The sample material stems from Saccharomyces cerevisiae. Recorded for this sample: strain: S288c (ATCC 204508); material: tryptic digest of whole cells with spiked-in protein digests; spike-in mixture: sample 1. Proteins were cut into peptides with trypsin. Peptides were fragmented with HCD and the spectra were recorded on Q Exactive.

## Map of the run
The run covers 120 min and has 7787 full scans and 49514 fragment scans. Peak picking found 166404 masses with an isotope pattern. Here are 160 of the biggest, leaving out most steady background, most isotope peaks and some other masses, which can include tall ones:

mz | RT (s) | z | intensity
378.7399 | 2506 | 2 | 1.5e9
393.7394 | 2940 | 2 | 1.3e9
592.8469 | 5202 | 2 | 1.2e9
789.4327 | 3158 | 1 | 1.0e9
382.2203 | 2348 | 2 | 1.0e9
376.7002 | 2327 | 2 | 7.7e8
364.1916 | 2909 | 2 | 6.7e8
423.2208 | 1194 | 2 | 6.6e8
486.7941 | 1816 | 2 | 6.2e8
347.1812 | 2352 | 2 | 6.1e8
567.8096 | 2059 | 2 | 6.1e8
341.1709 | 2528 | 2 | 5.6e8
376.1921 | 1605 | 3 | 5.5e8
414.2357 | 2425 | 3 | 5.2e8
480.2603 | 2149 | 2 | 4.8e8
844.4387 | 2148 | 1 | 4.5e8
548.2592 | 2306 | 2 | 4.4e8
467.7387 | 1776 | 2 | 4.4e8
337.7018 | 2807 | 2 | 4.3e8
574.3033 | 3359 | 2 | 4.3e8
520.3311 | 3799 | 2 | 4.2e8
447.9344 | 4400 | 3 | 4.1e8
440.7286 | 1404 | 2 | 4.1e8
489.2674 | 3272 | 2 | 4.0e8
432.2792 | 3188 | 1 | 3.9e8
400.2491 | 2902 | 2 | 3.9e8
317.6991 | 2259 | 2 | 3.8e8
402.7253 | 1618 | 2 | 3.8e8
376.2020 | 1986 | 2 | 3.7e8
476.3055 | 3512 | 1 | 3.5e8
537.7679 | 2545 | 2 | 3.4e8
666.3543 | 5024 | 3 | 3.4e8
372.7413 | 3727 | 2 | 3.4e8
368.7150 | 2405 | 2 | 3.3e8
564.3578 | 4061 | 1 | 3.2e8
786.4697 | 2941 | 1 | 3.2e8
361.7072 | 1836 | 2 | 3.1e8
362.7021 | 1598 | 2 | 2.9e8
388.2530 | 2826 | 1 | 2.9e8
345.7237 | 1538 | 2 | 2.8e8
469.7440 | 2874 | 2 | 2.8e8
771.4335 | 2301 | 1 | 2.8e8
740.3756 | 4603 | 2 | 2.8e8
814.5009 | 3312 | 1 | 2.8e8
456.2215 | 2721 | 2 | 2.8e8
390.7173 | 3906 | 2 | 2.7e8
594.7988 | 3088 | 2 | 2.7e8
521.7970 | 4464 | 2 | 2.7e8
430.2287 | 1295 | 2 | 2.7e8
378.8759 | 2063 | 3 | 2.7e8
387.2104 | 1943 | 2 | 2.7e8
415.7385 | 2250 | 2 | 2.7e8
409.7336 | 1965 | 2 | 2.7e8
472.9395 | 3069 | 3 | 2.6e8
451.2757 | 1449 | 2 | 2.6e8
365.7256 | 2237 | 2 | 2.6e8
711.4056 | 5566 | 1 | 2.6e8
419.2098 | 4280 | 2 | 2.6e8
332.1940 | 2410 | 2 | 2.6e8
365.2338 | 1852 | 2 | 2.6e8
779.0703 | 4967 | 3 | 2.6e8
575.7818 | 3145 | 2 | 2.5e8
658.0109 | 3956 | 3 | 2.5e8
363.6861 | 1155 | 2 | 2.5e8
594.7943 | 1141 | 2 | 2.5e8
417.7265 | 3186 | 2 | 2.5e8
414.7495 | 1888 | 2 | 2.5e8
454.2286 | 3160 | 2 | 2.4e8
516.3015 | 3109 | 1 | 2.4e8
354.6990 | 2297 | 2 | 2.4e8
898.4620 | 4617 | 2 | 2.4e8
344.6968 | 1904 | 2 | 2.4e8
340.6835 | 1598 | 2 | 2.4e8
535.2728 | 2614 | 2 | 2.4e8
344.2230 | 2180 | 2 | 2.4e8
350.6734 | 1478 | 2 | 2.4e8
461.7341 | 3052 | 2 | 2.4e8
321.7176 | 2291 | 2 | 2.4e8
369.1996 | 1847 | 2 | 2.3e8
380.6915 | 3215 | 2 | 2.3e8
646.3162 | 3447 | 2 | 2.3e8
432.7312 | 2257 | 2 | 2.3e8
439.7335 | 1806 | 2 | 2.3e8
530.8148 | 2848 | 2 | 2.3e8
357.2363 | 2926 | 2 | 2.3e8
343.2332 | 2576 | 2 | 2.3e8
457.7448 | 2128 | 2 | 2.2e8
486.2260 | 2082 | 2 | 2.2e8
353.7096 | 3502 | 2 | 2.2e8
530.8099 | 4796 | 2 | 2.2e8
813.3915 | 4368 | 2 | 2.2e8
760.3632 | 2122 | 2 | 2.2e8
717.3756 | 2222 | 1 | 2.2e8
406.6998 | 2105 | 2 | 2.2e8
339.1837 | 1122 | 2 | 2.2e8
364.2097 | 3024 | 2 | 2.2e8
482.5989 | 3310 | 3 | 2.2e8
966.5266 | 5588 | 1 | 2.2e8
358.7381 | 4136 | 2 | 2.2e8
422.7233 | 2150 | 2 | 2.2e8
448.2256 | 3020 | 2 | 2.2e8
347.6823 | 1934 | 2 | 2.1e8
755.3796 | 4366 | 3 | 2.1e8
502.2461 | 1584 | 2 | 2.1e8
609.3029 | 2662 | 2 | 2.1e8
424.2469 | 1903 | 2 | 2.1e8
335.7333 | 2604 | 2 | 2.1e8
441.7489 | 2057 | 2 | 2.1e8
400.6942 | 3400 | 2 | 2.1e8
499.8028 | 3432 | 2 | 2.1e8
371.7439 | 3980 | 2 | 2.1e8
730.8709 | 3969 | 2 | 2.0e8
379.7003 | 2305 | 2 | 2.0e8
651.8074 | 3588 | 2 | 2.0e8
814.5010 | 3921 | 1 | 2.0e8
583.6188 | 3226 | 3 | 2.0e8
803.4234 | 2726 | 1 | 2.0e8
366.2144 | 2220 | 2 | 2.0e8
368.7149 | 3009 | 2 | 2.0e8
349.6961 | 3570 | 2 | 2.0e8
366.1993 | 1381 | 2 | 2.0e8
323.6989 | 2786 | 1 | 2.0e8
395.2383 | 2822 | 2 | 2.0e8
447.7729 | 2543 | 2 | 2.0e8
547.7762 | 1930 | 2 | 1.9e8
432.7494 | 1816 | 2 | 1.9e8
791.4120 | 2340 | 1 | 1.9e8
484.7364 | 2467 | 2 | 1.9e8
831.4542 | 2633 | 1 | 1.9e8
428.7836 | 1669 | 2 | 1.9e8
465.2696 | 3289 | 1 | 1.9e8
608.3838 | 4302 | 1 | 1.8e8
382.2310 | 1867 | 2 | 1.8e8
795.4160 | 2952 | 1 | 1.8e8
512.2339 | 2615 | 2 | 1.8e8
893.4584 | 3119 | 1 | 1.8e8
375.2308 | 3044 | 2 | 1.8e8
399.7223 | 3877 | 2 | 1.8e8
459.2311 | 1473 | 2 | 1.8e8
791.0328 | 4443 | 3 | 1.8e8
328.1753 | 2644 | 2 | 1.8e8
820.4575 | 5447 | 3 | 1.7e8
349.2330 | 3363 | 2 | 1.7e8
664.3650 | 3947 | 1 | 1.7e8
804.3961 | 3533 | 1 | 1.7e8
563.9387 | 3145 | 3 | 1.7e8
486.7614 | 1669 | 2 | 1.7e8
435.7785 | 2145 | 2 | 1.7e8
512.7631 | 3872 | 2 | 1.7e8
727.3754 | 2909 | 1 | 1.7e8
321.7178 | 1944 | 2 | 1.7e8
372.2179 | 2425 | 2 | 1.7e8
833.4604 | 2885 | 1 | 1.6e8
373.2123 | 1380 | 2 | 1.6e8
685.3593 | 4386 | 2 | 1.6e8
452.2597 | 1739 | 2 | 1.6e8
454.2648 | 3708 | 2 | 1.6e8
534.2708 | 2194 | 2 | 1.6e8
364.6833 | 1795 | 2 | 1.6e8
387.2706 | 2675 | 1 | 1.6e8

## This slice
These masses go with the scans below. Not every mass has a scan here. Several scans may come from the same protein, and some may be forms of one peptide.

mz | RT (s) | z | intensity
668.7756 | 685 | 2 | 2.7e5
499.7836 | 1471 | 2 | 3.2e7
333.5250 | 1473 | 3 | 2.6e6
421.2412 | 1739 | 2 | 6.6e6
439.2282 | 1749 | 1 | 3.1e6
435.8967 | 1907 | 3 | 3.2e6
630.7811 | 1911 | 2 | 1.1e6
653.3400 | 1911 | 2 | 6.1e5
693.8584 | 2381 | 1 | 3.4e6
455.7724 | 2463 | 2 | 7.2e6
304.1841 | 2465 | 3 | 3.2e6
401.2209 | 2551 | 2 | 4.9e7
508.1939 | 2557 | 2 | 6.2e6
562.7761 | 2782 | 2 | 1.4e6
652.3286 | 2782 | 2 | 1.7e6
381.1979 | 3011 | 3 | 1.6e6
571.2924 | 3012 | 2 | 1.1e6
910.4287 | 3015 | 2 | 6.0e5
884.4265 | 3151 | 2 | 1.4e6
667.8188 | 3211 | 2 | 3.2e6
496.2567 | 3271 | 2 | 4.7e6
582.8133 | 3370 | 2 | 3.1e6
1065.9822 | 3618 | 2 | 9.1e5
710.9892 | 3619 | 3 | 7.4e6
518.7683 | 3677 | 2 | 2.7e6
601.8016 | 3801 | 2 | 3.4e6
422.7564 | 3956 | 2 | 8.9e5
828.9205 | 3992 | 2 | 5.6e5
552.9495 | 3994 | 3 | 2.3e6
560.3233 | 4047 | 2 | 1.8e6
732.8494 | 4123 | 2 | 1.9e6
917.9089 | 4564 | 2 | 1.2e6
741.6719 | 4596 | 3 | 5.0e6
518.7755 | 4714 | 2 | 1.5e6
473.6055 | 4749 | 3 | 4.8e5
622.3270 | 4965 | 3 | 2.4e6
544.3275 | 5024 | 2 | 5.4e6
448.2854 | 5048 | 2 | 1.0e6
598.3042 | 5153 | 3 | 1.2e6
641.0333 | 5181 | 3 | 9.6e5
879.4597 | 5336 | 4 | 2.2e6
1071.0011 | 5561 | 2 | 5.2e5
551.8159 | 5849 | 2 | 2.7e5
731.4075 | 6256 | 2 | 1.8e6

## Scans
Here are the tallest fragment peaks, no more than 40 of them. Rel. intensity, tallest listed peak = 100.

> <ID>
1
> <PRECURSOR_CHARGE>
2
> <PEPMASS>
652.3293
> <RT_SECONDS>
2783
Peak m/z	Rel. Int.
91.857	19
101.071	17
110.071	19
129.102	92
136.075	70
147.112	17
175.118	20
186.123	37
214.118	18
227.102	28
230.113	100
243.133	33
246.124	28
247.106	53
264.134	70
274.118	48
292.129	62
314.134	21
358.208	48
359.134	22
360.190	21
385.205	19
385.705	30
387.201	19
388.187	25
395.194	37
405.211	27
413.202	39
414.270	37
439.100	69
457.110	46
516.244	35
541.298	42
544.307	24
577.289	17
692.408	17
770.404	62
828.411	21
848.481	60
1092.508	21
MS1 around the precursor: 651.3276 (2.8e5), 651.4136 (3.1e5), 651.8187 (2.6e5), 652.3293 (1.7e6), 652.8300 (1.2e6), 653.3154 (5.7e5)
Candidate: QYIEPESVKPN
P(correct): 99%
Source protein: mRNA cap guanine-N(7) methyltransferase (ABD1, P32783)
Ions assigned:
230.11: y2
358.21: y3
544.31: y5
770.40: y7
385.71: y7^2
292.13: b2
405.21: b3
274.12: b2-H2O
387.20: b3-H2O
388.19: b3-NH3
516.24: b4-H2O
577.29: b10-H2O^2
101.07: a1
264.13: a2
227.10: internal EP
243.13: internal IE
314.13: internal PES
413.20: internal PESV
541.30: internal PESVK
136.08: imm(Y)

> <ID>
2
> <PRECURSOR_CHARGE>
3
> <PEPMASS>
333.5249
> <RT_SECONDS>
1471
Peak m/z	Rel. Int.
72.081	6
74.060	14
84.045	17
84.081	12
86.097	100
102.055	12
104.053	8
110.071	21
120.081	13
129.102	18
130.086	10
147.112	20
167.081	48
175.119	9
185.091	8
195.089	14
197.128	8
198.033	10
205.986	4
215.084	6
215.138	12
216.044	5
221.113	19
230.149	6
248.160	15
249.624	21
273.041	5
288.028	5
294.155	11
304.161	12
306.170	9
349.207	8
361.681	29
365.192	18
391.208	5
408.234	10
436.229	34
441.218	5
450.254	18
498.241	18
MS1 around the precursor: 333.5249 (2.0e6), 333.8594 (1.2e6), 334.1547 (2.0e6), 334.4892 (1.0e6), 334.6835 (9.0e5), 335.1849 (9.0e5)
Candidate: HGVAAITTTK
P(correct): 99%
Source protein: Phospho-2-dehydro-3-deoxyheptonate aldolase, tyrosine-inhibited (ARO4, P32449)
Ions assigned:
147.11: y1
74.06: y1^2
248.16: y2
349.21: y3
450.25: y4
195.09: b2
294.16: b3
365.19: b4
436.23: b5
129.10: y1-H2O
130.09: y1-NH3
230.15: y2-H2O
408.23: a5
197.13: internal IT-H2O
215.14: internal IT
72.08: imm(V)
84.08: imm(K-NH3)
86.10: imm(L/I)
110.07: imm(H)

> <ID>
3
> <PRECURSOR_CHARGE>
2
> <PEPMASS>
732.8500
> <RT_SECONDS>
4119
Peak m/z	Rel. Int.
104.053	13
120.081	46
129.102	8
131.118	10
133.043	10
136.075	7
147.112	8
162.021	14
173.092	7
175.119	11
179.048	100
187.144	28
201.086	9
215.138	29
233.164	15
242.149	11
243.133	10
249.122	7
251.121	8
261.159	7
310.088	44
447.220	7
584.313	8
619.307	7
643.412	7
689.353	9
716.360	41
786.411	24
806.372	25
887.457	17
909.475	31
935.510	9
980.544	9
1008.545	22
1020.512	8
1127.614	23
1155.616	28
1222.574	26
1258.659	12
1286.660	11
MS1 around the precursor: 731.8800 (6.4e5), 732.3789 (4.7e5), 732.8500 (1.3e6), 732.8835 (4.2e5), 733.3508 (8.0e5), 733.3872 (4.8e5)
Candidate: IEGQRPVEVFMC(+57.02)
P(correct): 99%
Source protein: Small COPII coat GTPase SAR1 (SAR1, P20606)
Ions assigned:
179.05: y1
310.09: y2
1222.57: y10
243.13: b2
584.31: b5
909.48: b8
1008.55: b9
1155.62: b10
1286.66: b11
215.14: a2
980.54: a9
1127.61: a10
1258.66: a11
104.05: imm(M)
120.08: imm(F)
133.04: imm(C(cam))

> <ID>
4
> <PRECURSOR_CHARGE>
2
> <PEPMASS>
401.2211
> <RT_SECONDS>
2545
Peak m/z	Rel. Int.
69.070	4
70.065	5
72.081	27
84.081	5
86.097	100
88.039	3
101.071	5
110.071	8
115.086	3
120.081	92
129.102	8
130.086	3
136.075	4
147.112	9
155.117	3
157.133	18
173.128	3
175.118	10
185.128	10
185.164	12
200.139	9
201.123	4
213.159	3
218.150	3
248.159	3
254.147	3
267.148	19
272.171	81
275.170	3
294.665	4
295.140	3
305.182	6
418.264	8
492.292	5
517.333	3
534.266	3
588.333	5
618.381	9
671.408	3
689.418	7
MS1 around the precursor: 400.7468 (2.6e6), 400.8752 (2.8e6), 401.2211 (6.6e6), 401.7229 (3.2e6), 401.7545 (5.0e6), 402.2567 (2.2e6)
Candidate: TAIHGFR
P(correct): 60%
Source protein: Conserved protein (SCY_3326, A6ZZR6), if the peptide is right
Ions assigned:
175.12: y1
157.13: internal AI-CO
185.13: internal AI
86.10: imm(L/I)
110.07: imm(H)
120.08: imm(F)

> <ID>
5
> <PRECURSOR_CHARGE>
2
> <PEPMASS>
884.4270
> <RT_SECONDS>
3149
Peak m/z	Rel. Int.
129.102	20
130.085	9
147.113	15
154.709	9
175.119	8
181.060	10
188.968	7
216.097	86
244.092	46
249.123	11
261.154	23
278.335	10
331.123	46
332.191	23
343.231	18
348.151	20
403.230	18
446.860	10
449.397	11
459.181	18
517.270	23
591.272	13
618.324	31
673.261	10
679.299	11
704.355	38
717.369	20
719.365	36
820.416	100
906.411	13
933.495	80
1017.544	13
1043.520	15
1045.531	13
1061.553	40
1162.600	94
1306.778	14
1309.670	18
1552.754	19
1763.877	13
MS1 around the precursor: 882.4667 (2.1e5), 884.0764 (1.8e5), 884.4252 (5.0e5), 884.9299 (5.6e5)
Candidate: SQDQFTQLTTTNAANK
P(correct): 99%
Source protein: Monothiol glutaredoxin-4 (GRX4, P32642)
Ions assigned:
147.11: y1
261.15: y2
332.19: y3
403.23: y4
517.27: y5
618.32: y6
719.37: y7
820.42: y8
933.50: y9
1061.55: y10
1162.60: y11
1309.67: y12
1552.75: y14
216.10: b2
331.12: b3
459.18: b4
129.10: y1-H2O
130.09: y1-NH3
244.09: internal QD
249.12: internal FT

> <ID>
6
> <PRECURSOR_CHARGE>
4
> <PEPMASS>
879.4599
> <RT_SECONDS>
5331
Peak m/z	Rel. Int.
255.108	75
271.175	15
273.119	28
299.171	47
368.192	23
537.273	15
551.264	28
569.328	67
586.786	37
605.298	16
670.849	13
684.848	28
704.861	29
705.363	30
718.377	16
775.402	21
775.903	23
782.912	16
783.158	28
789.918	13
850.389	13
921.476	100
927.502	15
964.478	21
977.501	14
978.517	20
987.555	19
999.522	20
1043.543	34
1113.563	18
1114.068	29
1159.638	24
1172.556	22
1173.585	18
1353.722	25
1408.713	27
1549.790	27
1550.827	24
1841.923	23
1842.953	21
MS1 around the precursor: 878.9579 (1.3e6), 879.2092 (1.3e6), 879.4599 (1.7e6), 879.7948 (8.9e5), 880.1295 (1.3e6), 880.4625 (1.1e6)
Candidate: NGTLPPASLENGPTHAPVPIPFSLQHAAEPPVEK isolated at M+2
P(correct): 50%
Next best: NGTLPPASLEN(+0.98)GPTHAPVPIPFSLQHAAEPPVEK isolated at M+1, 10%
Either deamidation, or the instrument picked a heavier isotope.
Source protein: High mobility group protein 1 (HMO1, Q03973), if the peptide is right
Ions assigned, taking the likeliest candidate:
569.33: y5
977.50: y9
1549.79: y14
775.40: y14^2
978.52: y18^2
273.12: b3
255.11: b3-H2O
368.19: b4-H2O
775.90: y14^2 isotope

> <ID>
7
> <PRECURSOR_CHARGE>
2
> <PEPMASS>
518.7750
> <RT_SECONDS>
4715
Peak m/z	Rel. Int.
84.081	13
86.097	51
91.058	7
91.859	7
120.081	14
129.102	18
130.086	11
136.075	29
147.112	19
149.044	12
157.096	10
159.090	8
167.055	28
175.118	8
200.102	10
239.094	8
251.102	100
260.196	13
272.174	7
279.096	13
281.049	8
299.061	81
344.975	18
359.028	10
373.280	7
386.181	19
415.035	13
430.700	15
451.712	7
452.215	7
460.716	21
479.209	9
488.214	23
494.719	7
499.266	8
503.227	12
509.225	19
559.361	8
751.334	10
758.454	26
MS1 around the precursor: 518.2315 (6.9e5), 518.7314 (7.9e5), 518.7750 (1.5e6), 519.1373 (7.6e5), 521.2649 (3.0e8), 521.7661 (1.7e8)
Candidate: DYAQWILK
P(correct): 99%
Source protein: Ubiquitin thioesterase OTU1 (OTU1, P43558)
Ions assigned:
147.11: y1
260.20: y2
373.28: y3
559.36: y4
758.45: y6
279.10: b2
129.10: y1-H2O
130.09: y1-NH3
251.10: a2
200.10: internal AQ
386.18: internal AQW
499.27: internal AQWI
84.08: imm(K-NH3)
86.10: imm(L/I)
136.08: imm(Y)
159.09: imm(W)

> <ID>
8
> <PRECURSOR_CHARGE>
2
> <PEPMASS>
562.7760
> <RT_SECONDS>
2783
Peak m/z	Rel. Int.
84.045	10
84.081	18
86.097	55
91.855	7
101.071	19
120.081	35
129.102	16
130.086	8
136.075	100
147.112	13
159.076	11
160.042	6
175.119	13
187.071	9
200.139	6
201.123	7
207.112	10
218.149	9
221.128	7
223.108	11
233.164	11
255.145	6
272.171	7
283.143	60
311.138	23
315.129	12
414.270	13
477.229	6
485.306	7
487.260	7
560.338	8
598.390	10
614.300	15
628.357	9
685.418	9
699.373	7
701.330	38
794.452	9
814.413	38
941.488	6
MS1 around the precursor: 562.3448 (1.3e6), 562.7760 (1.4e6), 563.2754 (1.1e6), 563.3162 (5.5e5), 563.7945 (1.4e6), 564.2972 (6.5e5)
Candidate: YFLSGNGNPR
P(correct): 99%
Source protein: Small ribosomal subunit protein mS29 (RSM23, Q01163)
Ions assigned:
175.12: y1
272.17: y2
614.30: y6
701.33: y7
814.41: y8
311.14: b2
255.15: y2-NH3
283.14: a2
201.12: internal LS
86.10: imm(L/I)
120.08: imm(F)
136.08: imm(Y)

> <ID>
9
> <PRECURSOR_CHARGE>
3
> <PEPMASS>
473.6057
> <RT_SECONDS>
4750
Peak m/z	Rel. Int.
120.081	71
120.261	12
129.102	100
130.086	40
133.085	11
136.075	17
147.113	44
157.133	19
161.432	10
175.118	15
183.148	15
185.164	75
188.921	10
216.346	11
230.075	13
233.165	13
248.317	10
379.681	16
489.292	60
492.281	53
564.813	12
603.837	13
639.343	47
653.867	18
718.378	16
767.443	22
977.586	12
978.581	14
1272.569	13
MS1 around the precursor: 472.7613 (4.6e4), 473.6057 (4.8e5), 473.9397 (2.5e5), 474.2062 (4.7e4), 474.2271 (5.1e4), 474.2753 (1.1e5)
Candidate: IVNDPLKFPTFK
P(correct): 99%
Source protein: SNF1-activating kinase 1 (SAK1, P38990)
Ions assigned:
147.11: y1
492.28: y4
639.34: y5
767.44: y6
977.59: y8
489.29: y8^2
603.84: y10^2
129.10: y1-H2O
130.09: y1-NH3
185.16: a2
230.08: internal ND
120.08: imm(F)
978.58: y8 isotope

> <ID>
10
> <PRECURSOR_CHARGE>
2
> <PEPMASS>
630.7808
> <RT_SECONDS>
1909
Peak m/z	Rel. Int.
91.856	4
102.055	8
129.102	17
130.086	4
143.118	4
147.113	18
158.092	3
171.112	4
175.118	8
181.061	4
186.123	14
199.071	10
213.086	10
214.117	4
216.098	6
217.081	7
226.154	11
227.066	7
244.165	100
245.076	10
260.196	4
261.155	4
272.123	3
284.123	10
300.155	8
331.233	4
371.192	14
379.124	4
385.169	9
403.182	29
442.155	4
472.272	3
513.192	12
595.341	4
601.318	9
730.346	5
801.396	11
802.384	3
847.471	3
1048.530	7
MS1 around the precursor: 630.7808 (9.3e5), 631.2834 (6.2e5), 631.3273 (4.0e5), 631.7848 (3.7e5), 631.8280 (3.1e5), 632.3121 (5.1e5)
Candidate: EDTNAEEIDPK
P(correct): 99%
Source protein: Protein transport protein BOS1 (BOS1, P25385)
Ions assigned:
147.11: y1
244.17: y2
472.27: y4
601.32: y5
801.40: y7
245.08: b2
129.10: y1-H2O
130.09: y1-NH3
226.15: y2-H2O
227.07: b2-H2O
442.16: b4-H2O
513.19: b5-H2O
102.06: a1
217.08: a2
213.09: internal DP
216.10: internal TN

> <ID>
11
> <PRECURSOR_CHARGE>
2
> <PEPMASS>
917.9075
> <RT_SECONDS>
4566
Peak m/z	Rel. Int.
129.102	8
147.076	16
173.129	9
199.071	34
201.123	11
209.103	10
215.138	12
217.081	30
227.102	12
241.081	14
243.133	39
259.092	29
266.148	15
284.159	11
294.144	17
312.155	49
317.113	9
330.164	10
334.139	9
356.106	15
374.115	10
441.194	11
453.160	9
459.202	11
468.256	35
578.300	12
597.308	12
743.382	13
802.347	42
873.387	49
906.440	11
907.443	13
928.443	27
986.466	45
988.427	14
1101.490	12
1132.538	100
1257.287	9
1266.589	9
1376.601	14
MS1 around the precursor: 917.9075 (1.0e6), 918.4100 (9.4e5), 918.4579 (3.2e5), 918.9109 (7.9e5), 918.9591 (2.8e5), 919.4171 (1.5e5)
Candidate: ESIEEDPEYFQHALQ
P(correct): 99%
Source protein: Monothiol glutaredoxin-4 (GRX4, P32642)
Ions assigned:
147.08: y1
468.26: y4
743.38: y6
906.44: y7
1132.54: y9
1376.60: y11
217.08: b2
330.16: b3
459.20: b4
243.13: y2-NH3
199.07: b2-H2O
312.16: b3-H2O
441.19: b4-H2O
173.13: internal SI-CO
201.12: internal SI
209.10: internal HA
227.10: internal PE
241.08: internal EE-H2O
259.09: internal EE
356.11: internal EED-H2O
374.12: internal EED
802.35: internal PEYFQH

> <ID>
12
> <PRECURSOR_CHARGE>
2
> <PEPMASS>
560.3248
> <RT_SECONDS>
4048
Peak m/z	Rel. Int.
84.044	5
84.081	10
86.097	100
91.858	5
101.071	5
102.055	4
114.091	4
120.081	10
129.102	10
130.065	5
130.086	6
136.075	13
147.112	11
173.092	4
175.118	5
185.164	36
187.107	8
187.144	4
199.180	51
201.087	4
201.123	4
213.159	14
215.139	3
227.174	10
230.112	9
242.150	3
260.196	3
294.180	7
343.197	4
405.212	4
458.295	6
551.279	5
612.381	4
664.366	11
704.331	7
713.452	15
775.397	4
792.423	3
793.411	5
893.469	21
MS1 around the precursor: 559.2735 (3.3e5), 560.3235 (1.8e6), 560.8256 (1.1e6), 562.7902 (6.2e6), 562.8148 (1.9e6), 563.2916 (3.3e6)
Candidate: LITQLQEFK
P(correct): 99%
Source protein: Conserved oligomeric Golgi complex subunit 1 (COG1, P53079)
Ions assigned:
147.11: y1
294.18: y2
551.28: y4
664.37: y5
792.42: y6
893.47: y7
227.17: b2
129.10: y1-H2O
130.09: y1-NH3
405.21: y3-H2O
775.40: y6-NH3
199.18: a2
187.14: internal IT-CO
215.14: internal IT
230.11: internal TQ
242.15: internal QL
343.20: internal ITQ
84.04: imm(E-H2O)
84.08: imm(K-NH3)
86.10: imm(L/I)
101.07: imm(Q)
102.06: imm(E)
120.08: imm(F)

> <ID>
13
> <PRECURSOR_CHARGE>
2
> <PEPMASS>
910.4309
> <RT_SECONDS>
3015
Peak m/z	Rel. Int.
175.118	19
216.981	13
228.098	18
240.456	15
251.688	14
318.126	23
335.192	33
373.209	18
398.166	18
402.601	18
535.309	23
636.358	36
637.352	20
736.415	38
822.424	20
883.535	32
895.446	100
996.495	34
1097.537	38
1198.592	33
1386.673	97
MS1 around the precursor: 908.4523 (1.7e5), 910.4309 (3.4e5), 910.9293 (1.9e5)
Candidate: STSSASTTTSSWTTVTSK
P(correct): 90%
Source protein: Protein SMY2 (SMY2, P32909)
Ions assigned:
335.19: y3
535.31: y5
636.36: y6
822.42: y7
996.50: y9
1097.54: y10
1198.59: y11
1386.67: y13

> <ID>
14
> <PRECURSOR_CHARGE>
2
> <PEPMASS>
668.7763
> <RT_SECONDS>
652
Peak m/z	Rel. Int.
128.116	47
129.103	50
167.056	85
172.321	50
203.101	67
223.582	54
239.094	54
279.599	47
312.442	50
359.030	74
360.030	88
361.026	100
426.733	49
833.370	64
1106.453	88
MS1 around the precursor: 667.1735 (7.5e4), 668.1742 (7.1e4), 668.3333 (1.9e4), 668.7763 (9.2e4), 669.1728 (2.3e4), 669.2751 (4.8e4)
Candidate: TEGSEQEGENEK
P(correct): 60%
Source protein: RNA polymerase II-associated protein 1 (PAF1, P38351), if the peptide is right
Ions assigned:
833.37: y7
1106.45: y10
129.10: y1-H2O
203.10: a2

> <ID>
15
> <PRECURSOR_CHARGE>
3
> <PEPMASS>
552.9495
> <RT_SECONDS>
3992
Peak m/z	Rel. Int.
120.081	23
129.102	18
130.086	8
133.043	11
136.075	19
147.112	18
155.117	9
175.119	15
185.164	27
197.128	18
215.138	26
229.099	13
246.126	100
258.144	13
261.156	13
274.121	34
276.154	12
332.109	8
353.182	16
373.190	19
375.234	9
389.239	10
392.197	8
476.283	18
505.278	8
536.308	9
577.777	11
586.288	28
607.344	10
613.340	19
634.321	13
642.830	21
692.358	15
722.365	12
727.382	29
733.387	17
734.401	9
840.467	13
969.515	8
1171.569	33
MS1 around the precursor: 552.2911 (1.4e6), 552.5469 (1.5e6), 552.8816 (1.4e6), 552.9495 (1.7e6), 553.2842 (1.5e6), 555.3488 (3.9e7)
Candidate: C(+57.02)LVISDELNHTSIR
P(correct): 99%
Source protein: Serine palmitoyltransferase 2 (LCB2, P40970)
Ions assigned:
175.12: y1
375.23: y3
476.28: y4
613.34: y5
727.38: y6
840.47: y7
969.52: y8
1171.57: y10
586.29: y10^2
642.83: y11^2
692.36: y12^2
274.12: b2
373.19: b3
577.78: y10-NH3^2
634.32: y11-NH3^2
133.04: a1
246.13: a2
332.11: internal SDE

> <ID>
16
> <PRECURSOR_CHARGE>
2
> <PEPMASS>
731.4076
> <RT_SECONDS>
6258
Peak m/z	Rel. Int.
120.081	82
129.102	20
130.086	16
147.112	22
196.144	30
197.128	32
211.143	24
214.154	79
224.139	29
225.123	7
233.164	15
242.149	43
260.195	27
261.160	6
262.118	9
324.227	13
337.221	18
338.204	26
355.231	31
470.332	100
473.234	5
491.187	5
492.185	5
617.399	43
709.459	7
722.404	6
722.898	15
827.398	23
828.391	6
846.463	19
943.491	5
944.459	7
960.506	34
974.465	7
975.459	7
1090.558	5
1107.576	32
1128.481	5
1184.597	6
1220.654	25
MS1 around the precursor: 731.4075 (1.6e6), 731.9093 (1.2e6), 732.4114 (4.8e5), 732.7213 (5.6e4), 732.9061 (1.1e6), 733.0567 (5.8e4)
Candidate: QLLFNNDFPLLK
P(correct): 99%
Source protein: Exosome complex component RRP40 (RRP40, Q08285)
Ions assigned:
147.11: y1
260.20: y2
470.33: y4
617.40: y5
846.46: y7
960.51: y8
1107.58: y9
1220.65: y10
242.15: b2
355.23: b3
129.10: y1-H2O
130.09: y1-NH3
943.49: y8-NH3
1090.56: y9-NH3
224.14: b2-H2O
225.12: b2-NH3
337.22: b3-H2O
338.20: b3-NH3
827.40: b7-H2O
828.39: b7-NH3
974.47: b8-H2O
975.46: b8-NH3
1184.60: b10-H2O
214.15: a2
722.40: precursor-H2O^2
722.90: precursor-NH3^2
211.14: internal PL
233.16: internal LF-CO
261.16: internal LF
262.12: internal FN
324.23: internal PLL
473.23: internal DFPL
491.19: internal FNND
120.08: imm(F)

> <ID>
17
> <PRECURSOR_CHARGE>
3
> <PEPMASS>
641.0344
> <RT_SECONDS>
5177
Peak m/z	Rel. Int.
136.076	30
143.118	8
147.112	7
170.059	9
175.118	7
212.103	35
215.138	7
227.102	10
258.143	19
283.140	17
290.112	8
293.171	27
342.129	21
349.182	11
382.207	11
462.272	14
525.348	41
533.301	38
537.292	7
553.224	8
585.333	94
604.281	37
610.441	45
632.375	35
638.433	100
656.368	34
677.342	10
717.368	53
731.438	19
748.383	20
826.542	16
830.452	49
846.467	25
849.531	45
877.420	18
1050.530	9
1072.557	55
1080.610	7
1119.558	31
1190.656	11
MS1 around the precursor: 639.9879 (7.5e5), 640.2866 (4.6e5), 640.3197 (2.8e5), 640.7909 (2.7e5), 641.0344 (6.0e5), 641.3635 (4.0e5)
Candidate: RIIAAIPNPEDVVAISSR
P(correct): 99%
Source protein: Small ribosomal subunit protein uS2A (RPS0A, P32905) (or a close relative)
Ions assigned:
175.12: y1
349.18: y3
462.27: y4
533.30: y5
632.38: y6
731.44: y7
846.47: y8
1072.56: y10
525.35: b5
638.43: b6
849.53: b8
1190.66: b11
610.44: a6
342.13: internal PED
553.22: internal PNPED

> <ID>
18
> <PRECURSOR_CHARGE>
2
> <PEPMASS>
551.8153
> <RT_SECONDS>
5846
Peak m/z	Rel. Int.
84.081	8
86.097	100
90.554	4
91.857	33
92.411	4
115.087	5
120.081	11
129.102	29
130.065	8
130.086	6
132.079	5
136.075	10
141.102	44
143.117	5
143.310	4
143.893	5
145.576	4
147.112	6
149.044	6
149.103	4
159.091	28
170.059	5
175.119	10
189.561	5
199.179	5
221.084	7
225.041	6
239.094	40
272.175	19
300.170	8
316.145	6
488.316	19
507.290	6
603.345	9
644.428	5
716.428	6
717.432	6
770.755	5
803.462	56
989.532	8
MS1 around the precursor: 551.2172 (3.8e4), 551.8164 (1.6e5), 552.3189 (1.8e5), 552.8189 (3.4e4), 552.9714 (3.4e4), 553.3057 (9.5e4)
Candidate: IWSIDSILR
P(correct): 99%
Source protein: Protein HIR1 (HIR1, P32479)
Ions assigned:
175.12: y1
488.32: y4
603.35: y5
716.43: y6
803.46: y7
989.53: y8
300.17: b2
272.18: a2
86.10: imm(L/I)
159.09: imm(W)

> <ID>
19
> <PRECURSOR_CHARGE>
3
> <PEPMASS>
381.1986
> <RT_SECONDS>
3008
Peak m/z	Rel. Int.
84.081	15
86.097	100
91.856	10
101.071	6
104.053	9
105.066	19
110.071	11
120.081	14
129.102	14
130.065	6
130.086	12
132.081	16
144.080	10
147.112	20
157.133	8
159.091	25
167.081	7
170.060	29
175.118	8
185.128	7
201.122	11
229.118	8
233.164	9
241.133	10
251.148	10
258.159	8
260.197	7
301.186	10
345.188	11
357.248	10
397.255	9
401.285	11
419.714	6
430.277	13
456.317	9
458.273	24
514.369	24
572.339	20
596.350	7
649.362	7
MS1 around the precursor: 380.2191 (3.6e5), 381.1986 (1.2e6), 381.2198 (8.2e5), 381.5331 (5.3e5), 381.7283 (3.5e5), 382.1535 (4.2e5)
Candidate: WVEMAQHLK
P(correct): 98%
Source protein: Leucine aminopeptidase 2 (LAP2, Q10740)
Ions assigned:
147.11: y1
260.20: y2
397.26: y3
596.35: y5
129.10: y1-H2O
130.09: y1-NH3
419.71: y7-H2O^2
258.16: a2
84.08: imm(K-NH3)
86.10: imm(L/I)
101.07: imm(Q)
104.05: imm(M)
110.07: imm(H)
159.09: imm(W)

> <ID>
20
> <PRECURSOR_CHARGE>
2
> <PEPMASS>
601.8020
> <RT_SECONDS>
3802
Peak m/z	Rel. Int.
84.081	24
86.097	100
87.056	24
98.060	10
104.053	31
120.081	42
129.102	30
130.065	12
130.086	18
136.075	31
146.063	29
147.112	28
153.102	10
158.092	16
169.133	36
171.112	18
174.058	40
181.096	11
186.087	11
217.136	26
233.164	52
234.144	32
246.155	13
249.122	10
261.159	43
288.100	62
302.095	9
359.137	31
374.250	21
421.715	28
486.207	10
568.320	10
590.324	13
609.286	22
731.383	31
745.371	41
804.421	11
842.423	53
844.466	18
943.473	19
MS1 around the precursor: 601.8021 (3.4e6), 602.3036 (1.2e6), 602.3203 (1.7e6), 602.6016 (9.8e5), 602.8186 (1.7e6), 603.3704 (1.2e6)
Candidate: (+42.01)-MNALYNHAVK
P(correct): 99%
Source protein: Protein transport protein BOS1 (BOS1, P25385)
Ions assigned:
147.11: y1
568.32: y5
731.38: y6
844.47: y7
174.06: b1
288.10: b2
359.14: b3
129.10: y1-H2O
130.09: y1-NH3
146.06: a1
486.21: internal YNHA
84.08: imm(K-NH3)
86.10: imm(L/I)
87.06: imm(N)
104.05: imm(M)
136.08: imm(Y)

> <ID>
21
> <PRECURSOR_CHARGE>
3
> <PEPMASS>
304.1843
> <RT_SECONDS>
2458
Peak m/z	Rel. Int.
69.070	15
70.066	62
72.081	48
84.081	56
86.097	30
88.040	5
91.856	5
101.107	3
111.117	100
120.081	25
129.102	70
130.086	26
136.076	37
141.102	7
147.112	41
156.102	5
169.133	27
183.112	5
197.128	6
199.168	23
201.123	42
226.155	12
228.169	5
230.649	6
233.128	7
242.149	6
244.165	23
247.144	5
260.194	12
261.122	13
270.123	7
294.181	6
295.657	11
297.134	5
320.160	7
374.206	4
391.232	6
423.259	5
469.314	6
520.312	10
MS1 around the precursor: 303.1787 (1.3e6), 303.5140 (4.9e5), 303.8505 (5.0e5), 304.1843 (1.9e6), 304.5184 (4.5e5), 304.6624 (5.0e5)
Candidate: VKYPYIK
P(correct): 99%
Source protein: Co-chaperone protein SBA1 (SBA1, P28707)
Ions assigned:
147.11: y1
260.19: y2
423.26: y3
520.31: y4
228.17: b2
391.23: b3
129.10: y1-H2O
130.09: y1-NH3
374.21: b3-NH3
70.07: imm(P)
72.08: imm(V)
84.08: imm(K-NH3)
86.10: imm(L/I)
101.11: imm(K)
136.08: imm(Y)

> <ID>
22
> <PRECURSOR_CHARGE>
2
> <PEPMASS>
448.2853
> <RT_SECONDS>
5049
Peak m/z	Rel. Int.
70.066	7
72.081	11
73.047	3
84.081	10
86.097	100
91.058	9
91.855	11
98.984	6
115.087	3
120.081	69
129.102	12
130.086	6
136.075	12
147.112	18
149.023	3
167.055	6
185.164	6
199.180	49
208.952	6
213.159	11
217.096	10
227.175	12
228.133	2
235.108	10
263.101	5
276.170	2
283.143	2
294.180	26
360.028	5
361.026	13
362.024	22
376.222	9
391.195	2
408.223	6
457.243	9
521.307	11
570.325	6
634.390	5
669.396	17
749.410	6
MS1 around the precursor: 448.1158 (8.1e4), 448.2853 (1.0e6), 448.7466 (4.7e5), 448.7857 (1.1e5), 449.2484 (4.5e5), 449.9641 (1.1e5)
Candidate: LIVLYFK
P(correct): 99%
Source protein: Monothiol glutaredoxin-4 (GRX4, P32642)
Ions assigned:
147.11: y1
294.18: y2
457.24: y3
570.33: y4
669.40: y5
227.18: b2
129.10: y1-H2O
130.09: y1-NH3
276.17: y2-H2O
199.18: a2
185.16: internal IV-CO
213.16: internal IV
376.22: internal VLY
72.08: imm(V)
84.08: imm(K-NH3)
86.10: imm(L/I)
120.08: imm(F)
136.08: imm(Y)

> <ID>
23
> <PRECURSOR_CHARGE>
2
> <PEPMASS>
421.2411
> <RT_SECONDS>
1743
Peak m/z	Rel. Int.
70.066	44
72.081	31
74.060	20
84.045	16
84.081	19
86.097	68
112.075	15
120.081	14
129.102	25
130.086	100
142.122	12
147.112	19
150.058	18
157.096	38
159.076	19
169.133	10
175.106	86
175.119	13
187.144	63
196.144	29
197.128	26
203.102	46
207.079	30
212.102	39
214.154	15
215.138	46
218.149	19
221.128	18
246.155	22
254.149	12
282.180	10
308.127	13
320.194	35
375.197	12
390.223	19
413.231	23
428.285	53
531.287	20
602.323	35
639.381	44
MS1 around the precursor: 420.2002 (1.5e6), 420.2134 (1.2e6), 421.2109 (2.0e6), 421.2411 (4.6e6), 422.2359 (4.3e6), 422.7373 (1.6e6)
Candidate: TTPNPIAK
P(correct): 99%
Source protein: Mitochondrial import inner membrane translocase subunit TIM13 (TIM13, P53299)
Ions assigned:
147.11: y1
218.15: y2
428.29: y4
639.38: y6
320.19: y6^2
203.10: b2
129.10: y1-H2O
130.09: y1-NH3
74.06: a1
175.11: a2
212.10: internal PN
282.18: internal PIA
70.07: imm(P)
84.08: imm(K-NH3)
86.10: imm(L/I)

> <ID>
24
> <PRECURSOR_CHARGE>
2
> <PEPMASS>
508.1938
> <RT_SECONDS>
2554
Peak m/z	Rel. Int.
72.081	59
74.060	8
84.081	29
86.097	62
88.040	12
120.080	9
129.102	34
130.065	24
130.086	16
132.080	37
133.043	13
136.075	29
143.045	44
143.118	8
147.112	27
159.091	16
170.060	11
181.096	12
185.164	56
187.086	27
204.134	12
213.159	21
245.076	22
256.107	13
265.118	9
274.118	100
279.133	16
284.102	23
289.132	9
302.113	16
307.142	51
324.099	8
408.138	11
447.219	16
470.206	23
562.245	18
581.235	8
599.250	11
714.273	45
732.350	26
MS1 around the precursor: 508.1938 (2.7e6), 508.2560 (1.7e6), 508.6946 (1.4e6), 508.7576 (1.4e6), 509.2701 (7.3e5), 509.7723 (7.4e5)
Candidate: DWDEYC(+57.02)K
P(correct): 99%
Source protein: Delta(24(24(1)))-sterol reductase ERG4 (ERG4, P25340)
Ions assigned:
147.11: y1
307.14: y2
470.21: y3
599.25: y4
714.27: y5
302.11: b2
129.10: y1-H2O
130.09: y1-NH3
289.13: y2-H2O
581.24: y4-H2O
284.10: b2-H2O
88.04: a1
274.12: a2
408.14: internal DEY
84.08: imm(K-NH3)
133.04: imm(C(cam))
136.08: imm(Y)
159.09: imm(W)

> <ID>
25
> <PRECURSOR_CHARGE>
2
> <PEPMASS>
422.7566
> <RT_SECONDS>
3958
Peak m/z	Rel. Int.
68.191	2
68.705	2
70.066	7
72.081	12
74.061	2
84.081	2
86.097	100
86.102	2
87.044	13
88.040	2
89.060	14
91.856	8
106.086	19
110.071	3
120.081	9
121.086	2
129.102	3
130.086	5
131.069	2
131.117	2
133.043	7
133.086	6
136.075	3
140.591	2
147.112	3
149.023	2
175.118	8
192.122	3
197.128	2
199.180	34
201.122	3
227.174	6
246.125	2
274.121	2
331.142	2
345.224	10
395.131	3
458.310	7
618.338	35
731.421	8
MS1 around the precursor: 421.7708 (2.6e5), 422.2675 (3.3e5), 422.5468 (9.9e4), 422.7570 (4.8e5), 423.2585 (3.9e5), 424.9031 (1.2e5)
Candidate: ILC(+57.02)LGIR
P(correct): 99%
Source protein: GPI transamidase component GAA1 (GAA1, P39012)
Ions assigned:
175.12: y1
345.22: y3
458.31: y4
618.34: y5
731.42: y6
227.17: b2
199.18: a2
246.13: internal LC(+57.02)-CO
274.12: internal LC(+57.02)
331.14: internal C(+57.02)LG
86.10: imm(L/I)
133.04: imm(C(cam))

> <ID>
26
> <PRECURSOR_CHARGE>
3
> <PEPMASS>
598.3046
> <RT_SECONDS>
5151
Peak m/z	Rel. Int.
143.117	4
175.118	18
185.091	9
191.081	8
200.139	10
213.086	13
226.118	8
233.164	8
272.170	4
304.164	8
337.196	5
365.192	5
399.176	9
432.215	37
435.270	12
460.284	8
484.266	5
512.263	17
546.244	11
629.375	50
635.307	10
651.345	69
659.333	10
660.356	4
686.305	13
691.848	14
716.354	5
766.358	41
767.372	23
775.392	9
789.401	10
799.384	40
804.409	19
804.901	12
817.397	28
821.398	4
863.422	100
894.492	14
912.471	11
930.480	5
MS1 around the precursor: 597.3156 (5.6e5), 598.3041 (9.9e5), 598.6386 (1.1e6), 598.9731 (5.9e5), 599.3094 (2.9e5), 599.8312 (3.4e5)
Candidate: IGGHFFGTIPDSEFIR
P(correct): 99%
Source protein: mRNA cap guanine-N(7) methyltransferase (ABD1, P32783)
Ions assigned:
175.12: y1
435.27: y3
651.35: y5
863.42: y7
432.22: y7^2
365.19: b4
512.26: b5
659.33: b6
716.35: b7
817.40: b8
930.48: b9
799.38: b8-H2O
912.47: b9-H2O
143.12: a2
200.14: a3
337.20: a4
484.27: a5
789.40: a8
185.09: internal PD-CO
213.09: internal PD
399.18: internal GGHF

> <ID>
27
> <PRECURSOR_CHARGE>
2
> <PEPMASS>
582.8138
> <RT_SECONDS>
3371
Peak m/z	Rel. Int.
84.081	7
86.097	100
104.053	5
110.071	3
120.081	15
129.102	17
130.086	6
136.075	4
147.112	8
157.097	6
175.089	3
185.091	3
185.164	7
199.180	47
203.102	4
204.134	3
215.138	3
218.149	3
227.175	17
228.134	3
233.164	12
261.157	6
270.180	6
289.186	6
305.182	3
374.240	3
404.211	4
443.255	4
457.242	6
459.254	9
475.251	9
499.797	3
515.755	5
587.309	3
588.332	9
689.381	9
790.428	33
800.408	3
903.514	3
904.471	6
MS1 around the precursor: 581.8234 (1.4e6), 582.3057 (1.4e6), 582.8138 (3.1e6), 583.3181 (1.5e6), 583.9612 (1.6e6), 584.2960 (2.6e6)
Candidate: IFTDNTVLNK
P(correct): 90%
Source protein: tRNA endonuclease VMS1 (VMS1, Q04311)
Ions assigned:
147.11: y1
374.24: y3
261.16: b2
904.47: b8
129.10: y1-H2O
130.09: y1-NH3
233.16: a2
84.08: imm(K-NH3)
86.10: imm(L/I)
120.08: imm(F)

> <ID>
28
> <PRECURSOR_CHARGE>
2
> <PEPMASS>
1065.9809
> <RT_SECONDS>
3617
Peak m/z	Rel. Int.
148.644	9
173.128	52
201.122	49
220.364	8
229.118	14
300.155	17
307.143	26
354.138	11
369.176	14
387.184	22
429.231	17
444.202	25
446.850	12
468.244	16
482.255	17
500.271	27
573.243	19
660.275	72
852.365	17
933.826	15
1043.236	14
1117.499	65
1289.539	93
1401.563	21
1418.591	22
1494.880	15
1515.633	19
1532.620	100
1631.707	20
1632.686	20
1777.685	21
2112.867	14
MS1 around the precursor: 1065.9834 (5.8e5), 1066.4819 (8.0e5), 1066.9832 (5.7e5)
Candidate: SLIDAVNEGDSEQLSEHC(+57.02)K
P(correct): 99%
Source protein: Alpha-soluble NSF attachment protein (SEC17, P32602)
Ions assigned:
307.14: y2
444.20: y3
573.24: y4
660.28: y5
1117.50: y9
1289.54: y11
1418.59: y12
1532.62: y13
1631.71: y14
201.12: b2
429.23: b4
500.27: b5
1401.56: y12-NH3
482.26: b5-H2O
173.13: a2
229.12: internal ID
300.16: internal IDA
354.14: internal SEH

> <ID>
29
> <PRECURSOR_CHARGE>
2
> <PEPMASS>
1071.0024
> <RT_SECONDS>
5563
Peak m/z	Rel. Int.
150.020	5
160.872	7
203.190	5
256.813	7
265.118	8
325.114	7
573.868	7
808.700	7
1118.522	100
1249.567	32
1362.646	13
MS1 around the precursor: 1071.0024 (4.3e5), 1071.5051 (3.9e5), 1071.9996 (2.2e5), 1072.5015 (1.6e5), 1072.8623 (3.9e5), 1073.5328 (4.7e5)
Candidate: TYISENALMPSQAYSYFR
P(correct): 60%
Source protein: GPI transamidase component GAA1 (GAA1, P39012), if the peptide is right
Ions assigned:
1118.52: y9
1249.57: y10
1362.65: y11
265.12: b2

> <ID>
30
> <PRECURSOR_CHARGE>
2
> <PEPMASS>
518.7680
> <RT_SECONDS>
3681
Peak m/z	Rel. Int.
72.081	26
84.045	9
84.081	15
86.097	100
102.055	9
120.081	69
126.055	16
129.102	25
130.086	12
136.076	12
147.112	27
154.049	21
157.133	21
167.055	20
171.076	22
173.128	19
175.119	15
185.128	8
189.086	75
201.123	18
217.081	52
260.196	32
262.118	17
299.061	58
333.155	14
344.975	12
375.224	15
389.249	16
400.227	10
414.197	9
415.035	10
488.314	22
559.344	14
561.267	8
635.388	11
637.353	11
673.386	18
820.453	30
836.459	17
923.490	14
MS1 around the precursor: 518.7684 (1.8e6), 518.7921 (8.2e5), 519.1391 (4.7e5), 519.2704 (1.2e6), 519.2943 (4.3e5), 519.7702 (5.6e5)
Candidate: SEFNAIDIK
P(correct): 99%
Source protein: Leucine aminopeptidase 2 (LAP2, Q10740)
Ions assigned:
147.11: y1
260.20: y2
375.22: y3
559.34: y5
673.39: y6
820.45: y7
217.08: b2
129.10: y1-H2O
130.09: y1-NH3
189.09: a2
157.13: internal AI-CO
185.13: internal AI
262.12: internal FN
333.16: internal FNA
414.20: internal NAID
84.05: imm(E-H2O)
84.08: imm(K-NH3)
86.10: imm(L/I)
102.06: imm(E)
120.08: imm(F)

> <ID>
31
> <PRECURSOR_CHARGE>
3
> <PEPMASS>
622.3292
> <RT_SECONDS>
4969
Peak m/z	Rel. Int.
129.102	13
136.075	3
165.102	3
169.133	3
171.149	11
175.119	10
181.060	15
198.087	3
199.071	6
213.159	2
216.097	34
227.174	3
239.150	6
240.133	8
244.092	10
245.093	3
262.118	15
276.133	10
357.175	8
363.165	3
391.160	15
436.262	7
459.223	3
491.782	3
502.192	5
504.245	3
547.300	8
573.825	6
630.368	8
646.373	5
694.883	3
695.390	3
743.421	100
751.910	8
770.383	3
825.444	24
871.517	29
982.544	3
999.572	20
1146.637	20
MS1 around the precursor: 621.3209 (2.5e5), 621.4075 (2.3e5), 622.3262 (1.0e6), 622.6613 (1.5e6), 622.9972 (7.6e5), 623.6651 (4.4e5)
Candidate: SQFNELFQKPVC(+57.02)LVR
P(correct): 99%
Source protein: Small ribosomal subunit protein mS29 (RSM23, Q01163)
Ions assigned:
175.12: y1
547.30: y4
646.37: y5
743.42: y6
871.52: y7
436.26: y7^2
999.57: y8
1146.64: y9
573.83: y9^2
630.37: y10^2
694.88: y11^2
751.91: y12^2
825.44: y13^2
216.10: b2
363.17: b3
982.54: y8-NH3
491.78: y8-NH3^2
198.09: b2-H2O
199.07: b2-NH3
213.16: internal LV
244.09: internal NE
262.12: internal FN
276.13: internal QF
357.18: internal NEL
391.16: internal FNE
504.25: internal FNEL
245.09: internal NE isotope
695.39: y11^2 isotope

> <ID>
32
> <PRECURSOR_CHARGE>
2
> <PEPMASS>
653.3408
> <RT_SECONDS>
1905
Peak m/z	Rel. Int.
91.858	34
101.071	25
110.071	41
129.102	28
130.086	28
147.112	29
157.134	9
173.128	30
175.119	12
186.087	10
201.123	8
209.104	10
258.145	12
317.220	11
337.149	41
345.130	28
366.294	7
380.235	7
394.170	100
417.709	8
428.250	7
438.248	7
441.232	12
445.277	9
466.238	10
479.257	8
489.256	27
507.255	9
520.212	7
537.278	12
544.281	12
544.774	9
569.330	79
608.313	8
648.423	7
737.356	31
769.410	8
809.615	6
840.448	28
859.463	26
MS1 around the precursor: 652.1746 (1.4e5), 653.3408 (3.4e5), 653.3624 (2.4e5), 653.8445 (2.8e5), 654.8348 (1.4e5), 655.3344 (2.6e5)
Candidate: SLQHAAEPPVEK
P(correct): 99%
Source protein: High mobility group protein 1 (HMO1, Q03973)
Ions assigned:
147.11: y1
569.33: y5
769.41: y7
840.45: y8
489.26: y9^2
201.12: b2
466.24: b4
537.28: b5
608.31: b6
737.36: b7
417.71: b8^2
129.10: y1-H2O
130.09: y1-NH3
258.15: y2-H2O
544.28: y10-H2O^2
544.77: y10-NH3^2
507.26: b10-NH3^2
173.13: a2
438.25: a4
209.10: internal HA
101.07: imm(Q)
110.07: imm(H)

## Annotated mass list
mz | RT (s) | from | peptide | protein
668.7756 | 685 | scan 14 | TEGSEQEGENEK (uncertain) | PAF1, if the peptide is right
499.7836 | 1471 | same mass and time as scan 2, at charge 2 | HGVAAITTTK | ARO4
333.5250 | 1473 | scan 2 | HGVAAITTTK | ARO4
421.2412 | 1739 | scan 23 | TTPNPIAK | TIM13
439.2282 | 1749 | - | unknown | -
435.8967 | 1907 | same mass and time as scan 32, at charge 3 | SLQHAAEPPVEK | HMO1
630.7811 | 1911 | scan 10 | EDTNAEEIDPK | BOS1
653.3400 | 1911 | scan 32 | SLQHAAEPPVEK | HMO1
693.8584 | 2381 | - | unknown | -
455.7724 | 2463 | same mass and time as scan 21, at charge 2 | VKYPYIK | SBA1
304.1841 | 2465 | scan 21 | VKYPYIK | SBA1
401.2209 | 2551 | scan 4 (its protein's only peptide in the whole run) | TAIHGFR (uncertain) | Conserved protein (A6ZZR6), if the peptide is right (rests on one peptide)
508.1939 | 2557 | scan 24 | DWDEYC(+57.02)K | ERG4
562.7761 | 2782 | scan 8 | YFLSGNGNPR | RSM23
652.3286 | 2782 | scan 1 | QYIEPESVKPN | ABD1
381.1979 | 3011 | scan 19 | WVEMAQHLK | LAP2
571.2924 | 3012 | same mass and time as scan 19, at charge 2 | WVEMAQHLK | LAP2
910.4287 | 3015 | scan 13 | STSSASTTTSSWTTVTSK | SMY2
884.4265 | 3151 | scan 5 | SQDQFTQLTTTNAANK | GRX4
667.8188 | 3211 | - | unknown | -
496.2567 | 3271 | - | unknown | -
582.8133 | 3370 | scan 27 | IFTDNTVLNK | VMS1
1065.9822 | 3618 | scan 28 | SLIDAVNEGDSEQLSEHC(+57.02)K | SEC17
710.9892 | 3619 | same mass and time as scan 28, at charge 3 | SLIDAVNEGDSEQLSEHC(+57.02)K | SEC17
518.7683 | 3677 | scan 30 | SEFNAIDIK | LAP2
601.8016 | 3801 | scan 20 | (+42.01)-MNALYNHAVK | BOS1
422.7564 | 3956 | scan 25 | ILC(+57.02)LGIR | GAA1
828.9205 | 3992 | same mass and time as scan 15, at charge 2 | C(+57.02)LVISDELNHTSIR | LCB2
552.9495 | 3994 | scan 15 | C(+57.02)LVISDELNHTSIR | LCB2
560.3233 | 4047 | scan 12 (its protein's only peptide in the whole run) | LITQLQEFK | COG1 (rests on one peptide)
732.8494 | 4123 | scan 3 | IEGQRPVEVFMC(+57.02) | SAR1
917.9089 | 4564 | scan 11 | ESIEEDPEYFQHALQ | GRX4
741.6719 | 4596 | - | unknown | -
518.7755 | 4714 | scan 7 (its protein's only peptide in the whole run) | DYAQWILK | OTU1 (rests on one peptide)
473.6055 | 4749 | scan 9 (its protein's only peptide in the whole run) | IVNDPLKFPTFK | SAK1 (rests on one peptide)
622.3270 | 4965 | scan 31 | SQFNELFQKPVC(+57.02)LVR | RSM23
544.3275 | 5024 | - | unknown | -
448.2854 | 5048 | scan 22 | LIVLYFK | GRX4
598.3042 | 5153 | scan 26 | IGGHFFGTIPDSEFIR | ABD1
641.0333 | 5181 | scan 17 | RIIAAIPNPEDVVAISSR | RPS0A (or a close relative)
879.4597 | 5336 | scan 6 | NGTLPPASLENGPTHAPVPIPFSLQHAAEPPVEK isolated at M+2 (uncertain) | HMO1, if the peptide is right
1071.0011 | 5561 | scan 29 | TYISENALMPSQAYSYFR (uncertain) | GAA1, if the peptide is right
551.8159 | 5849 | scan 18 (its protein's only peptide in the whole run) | IWSIDSILR | HIR1 (rests on one peptide)
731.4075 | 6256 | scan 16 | QLLFNNDFPLLK | RRP40

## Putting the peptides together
- Scans 1 and 26: 2 peptides of mRNA cap guanine-N(7) methyltransferase (ABD1, P32783). These scans cover residues 275-290 and 426-436 of its 436 residues.
- Scans 5, 11 and 22: 3 peptides of Monothiol glutaredoxin-4 (GRX4, P32642). These scans cover residues 8-30 and 230-244 of its 244 residues.
- Scans 8 and 31: 2 peptides of Small ribosomal subunit protein mS29 (RSM23, Q01163). These scans cover residues 113-127 and 430-439 of its 450 residues.
- Scans 10 and 20: 2 peptides of Protein transport protein BOS1 (BOS1, P25385). These scans cover residues 1-10 and 60-70 of its 244 residues.
- Scans 19 and 30: 2 peptides of Leucine aminopeptidase 2 (LAP2, Q10740). These scans cover residues 520-528 and 535-543 of its 671 residues.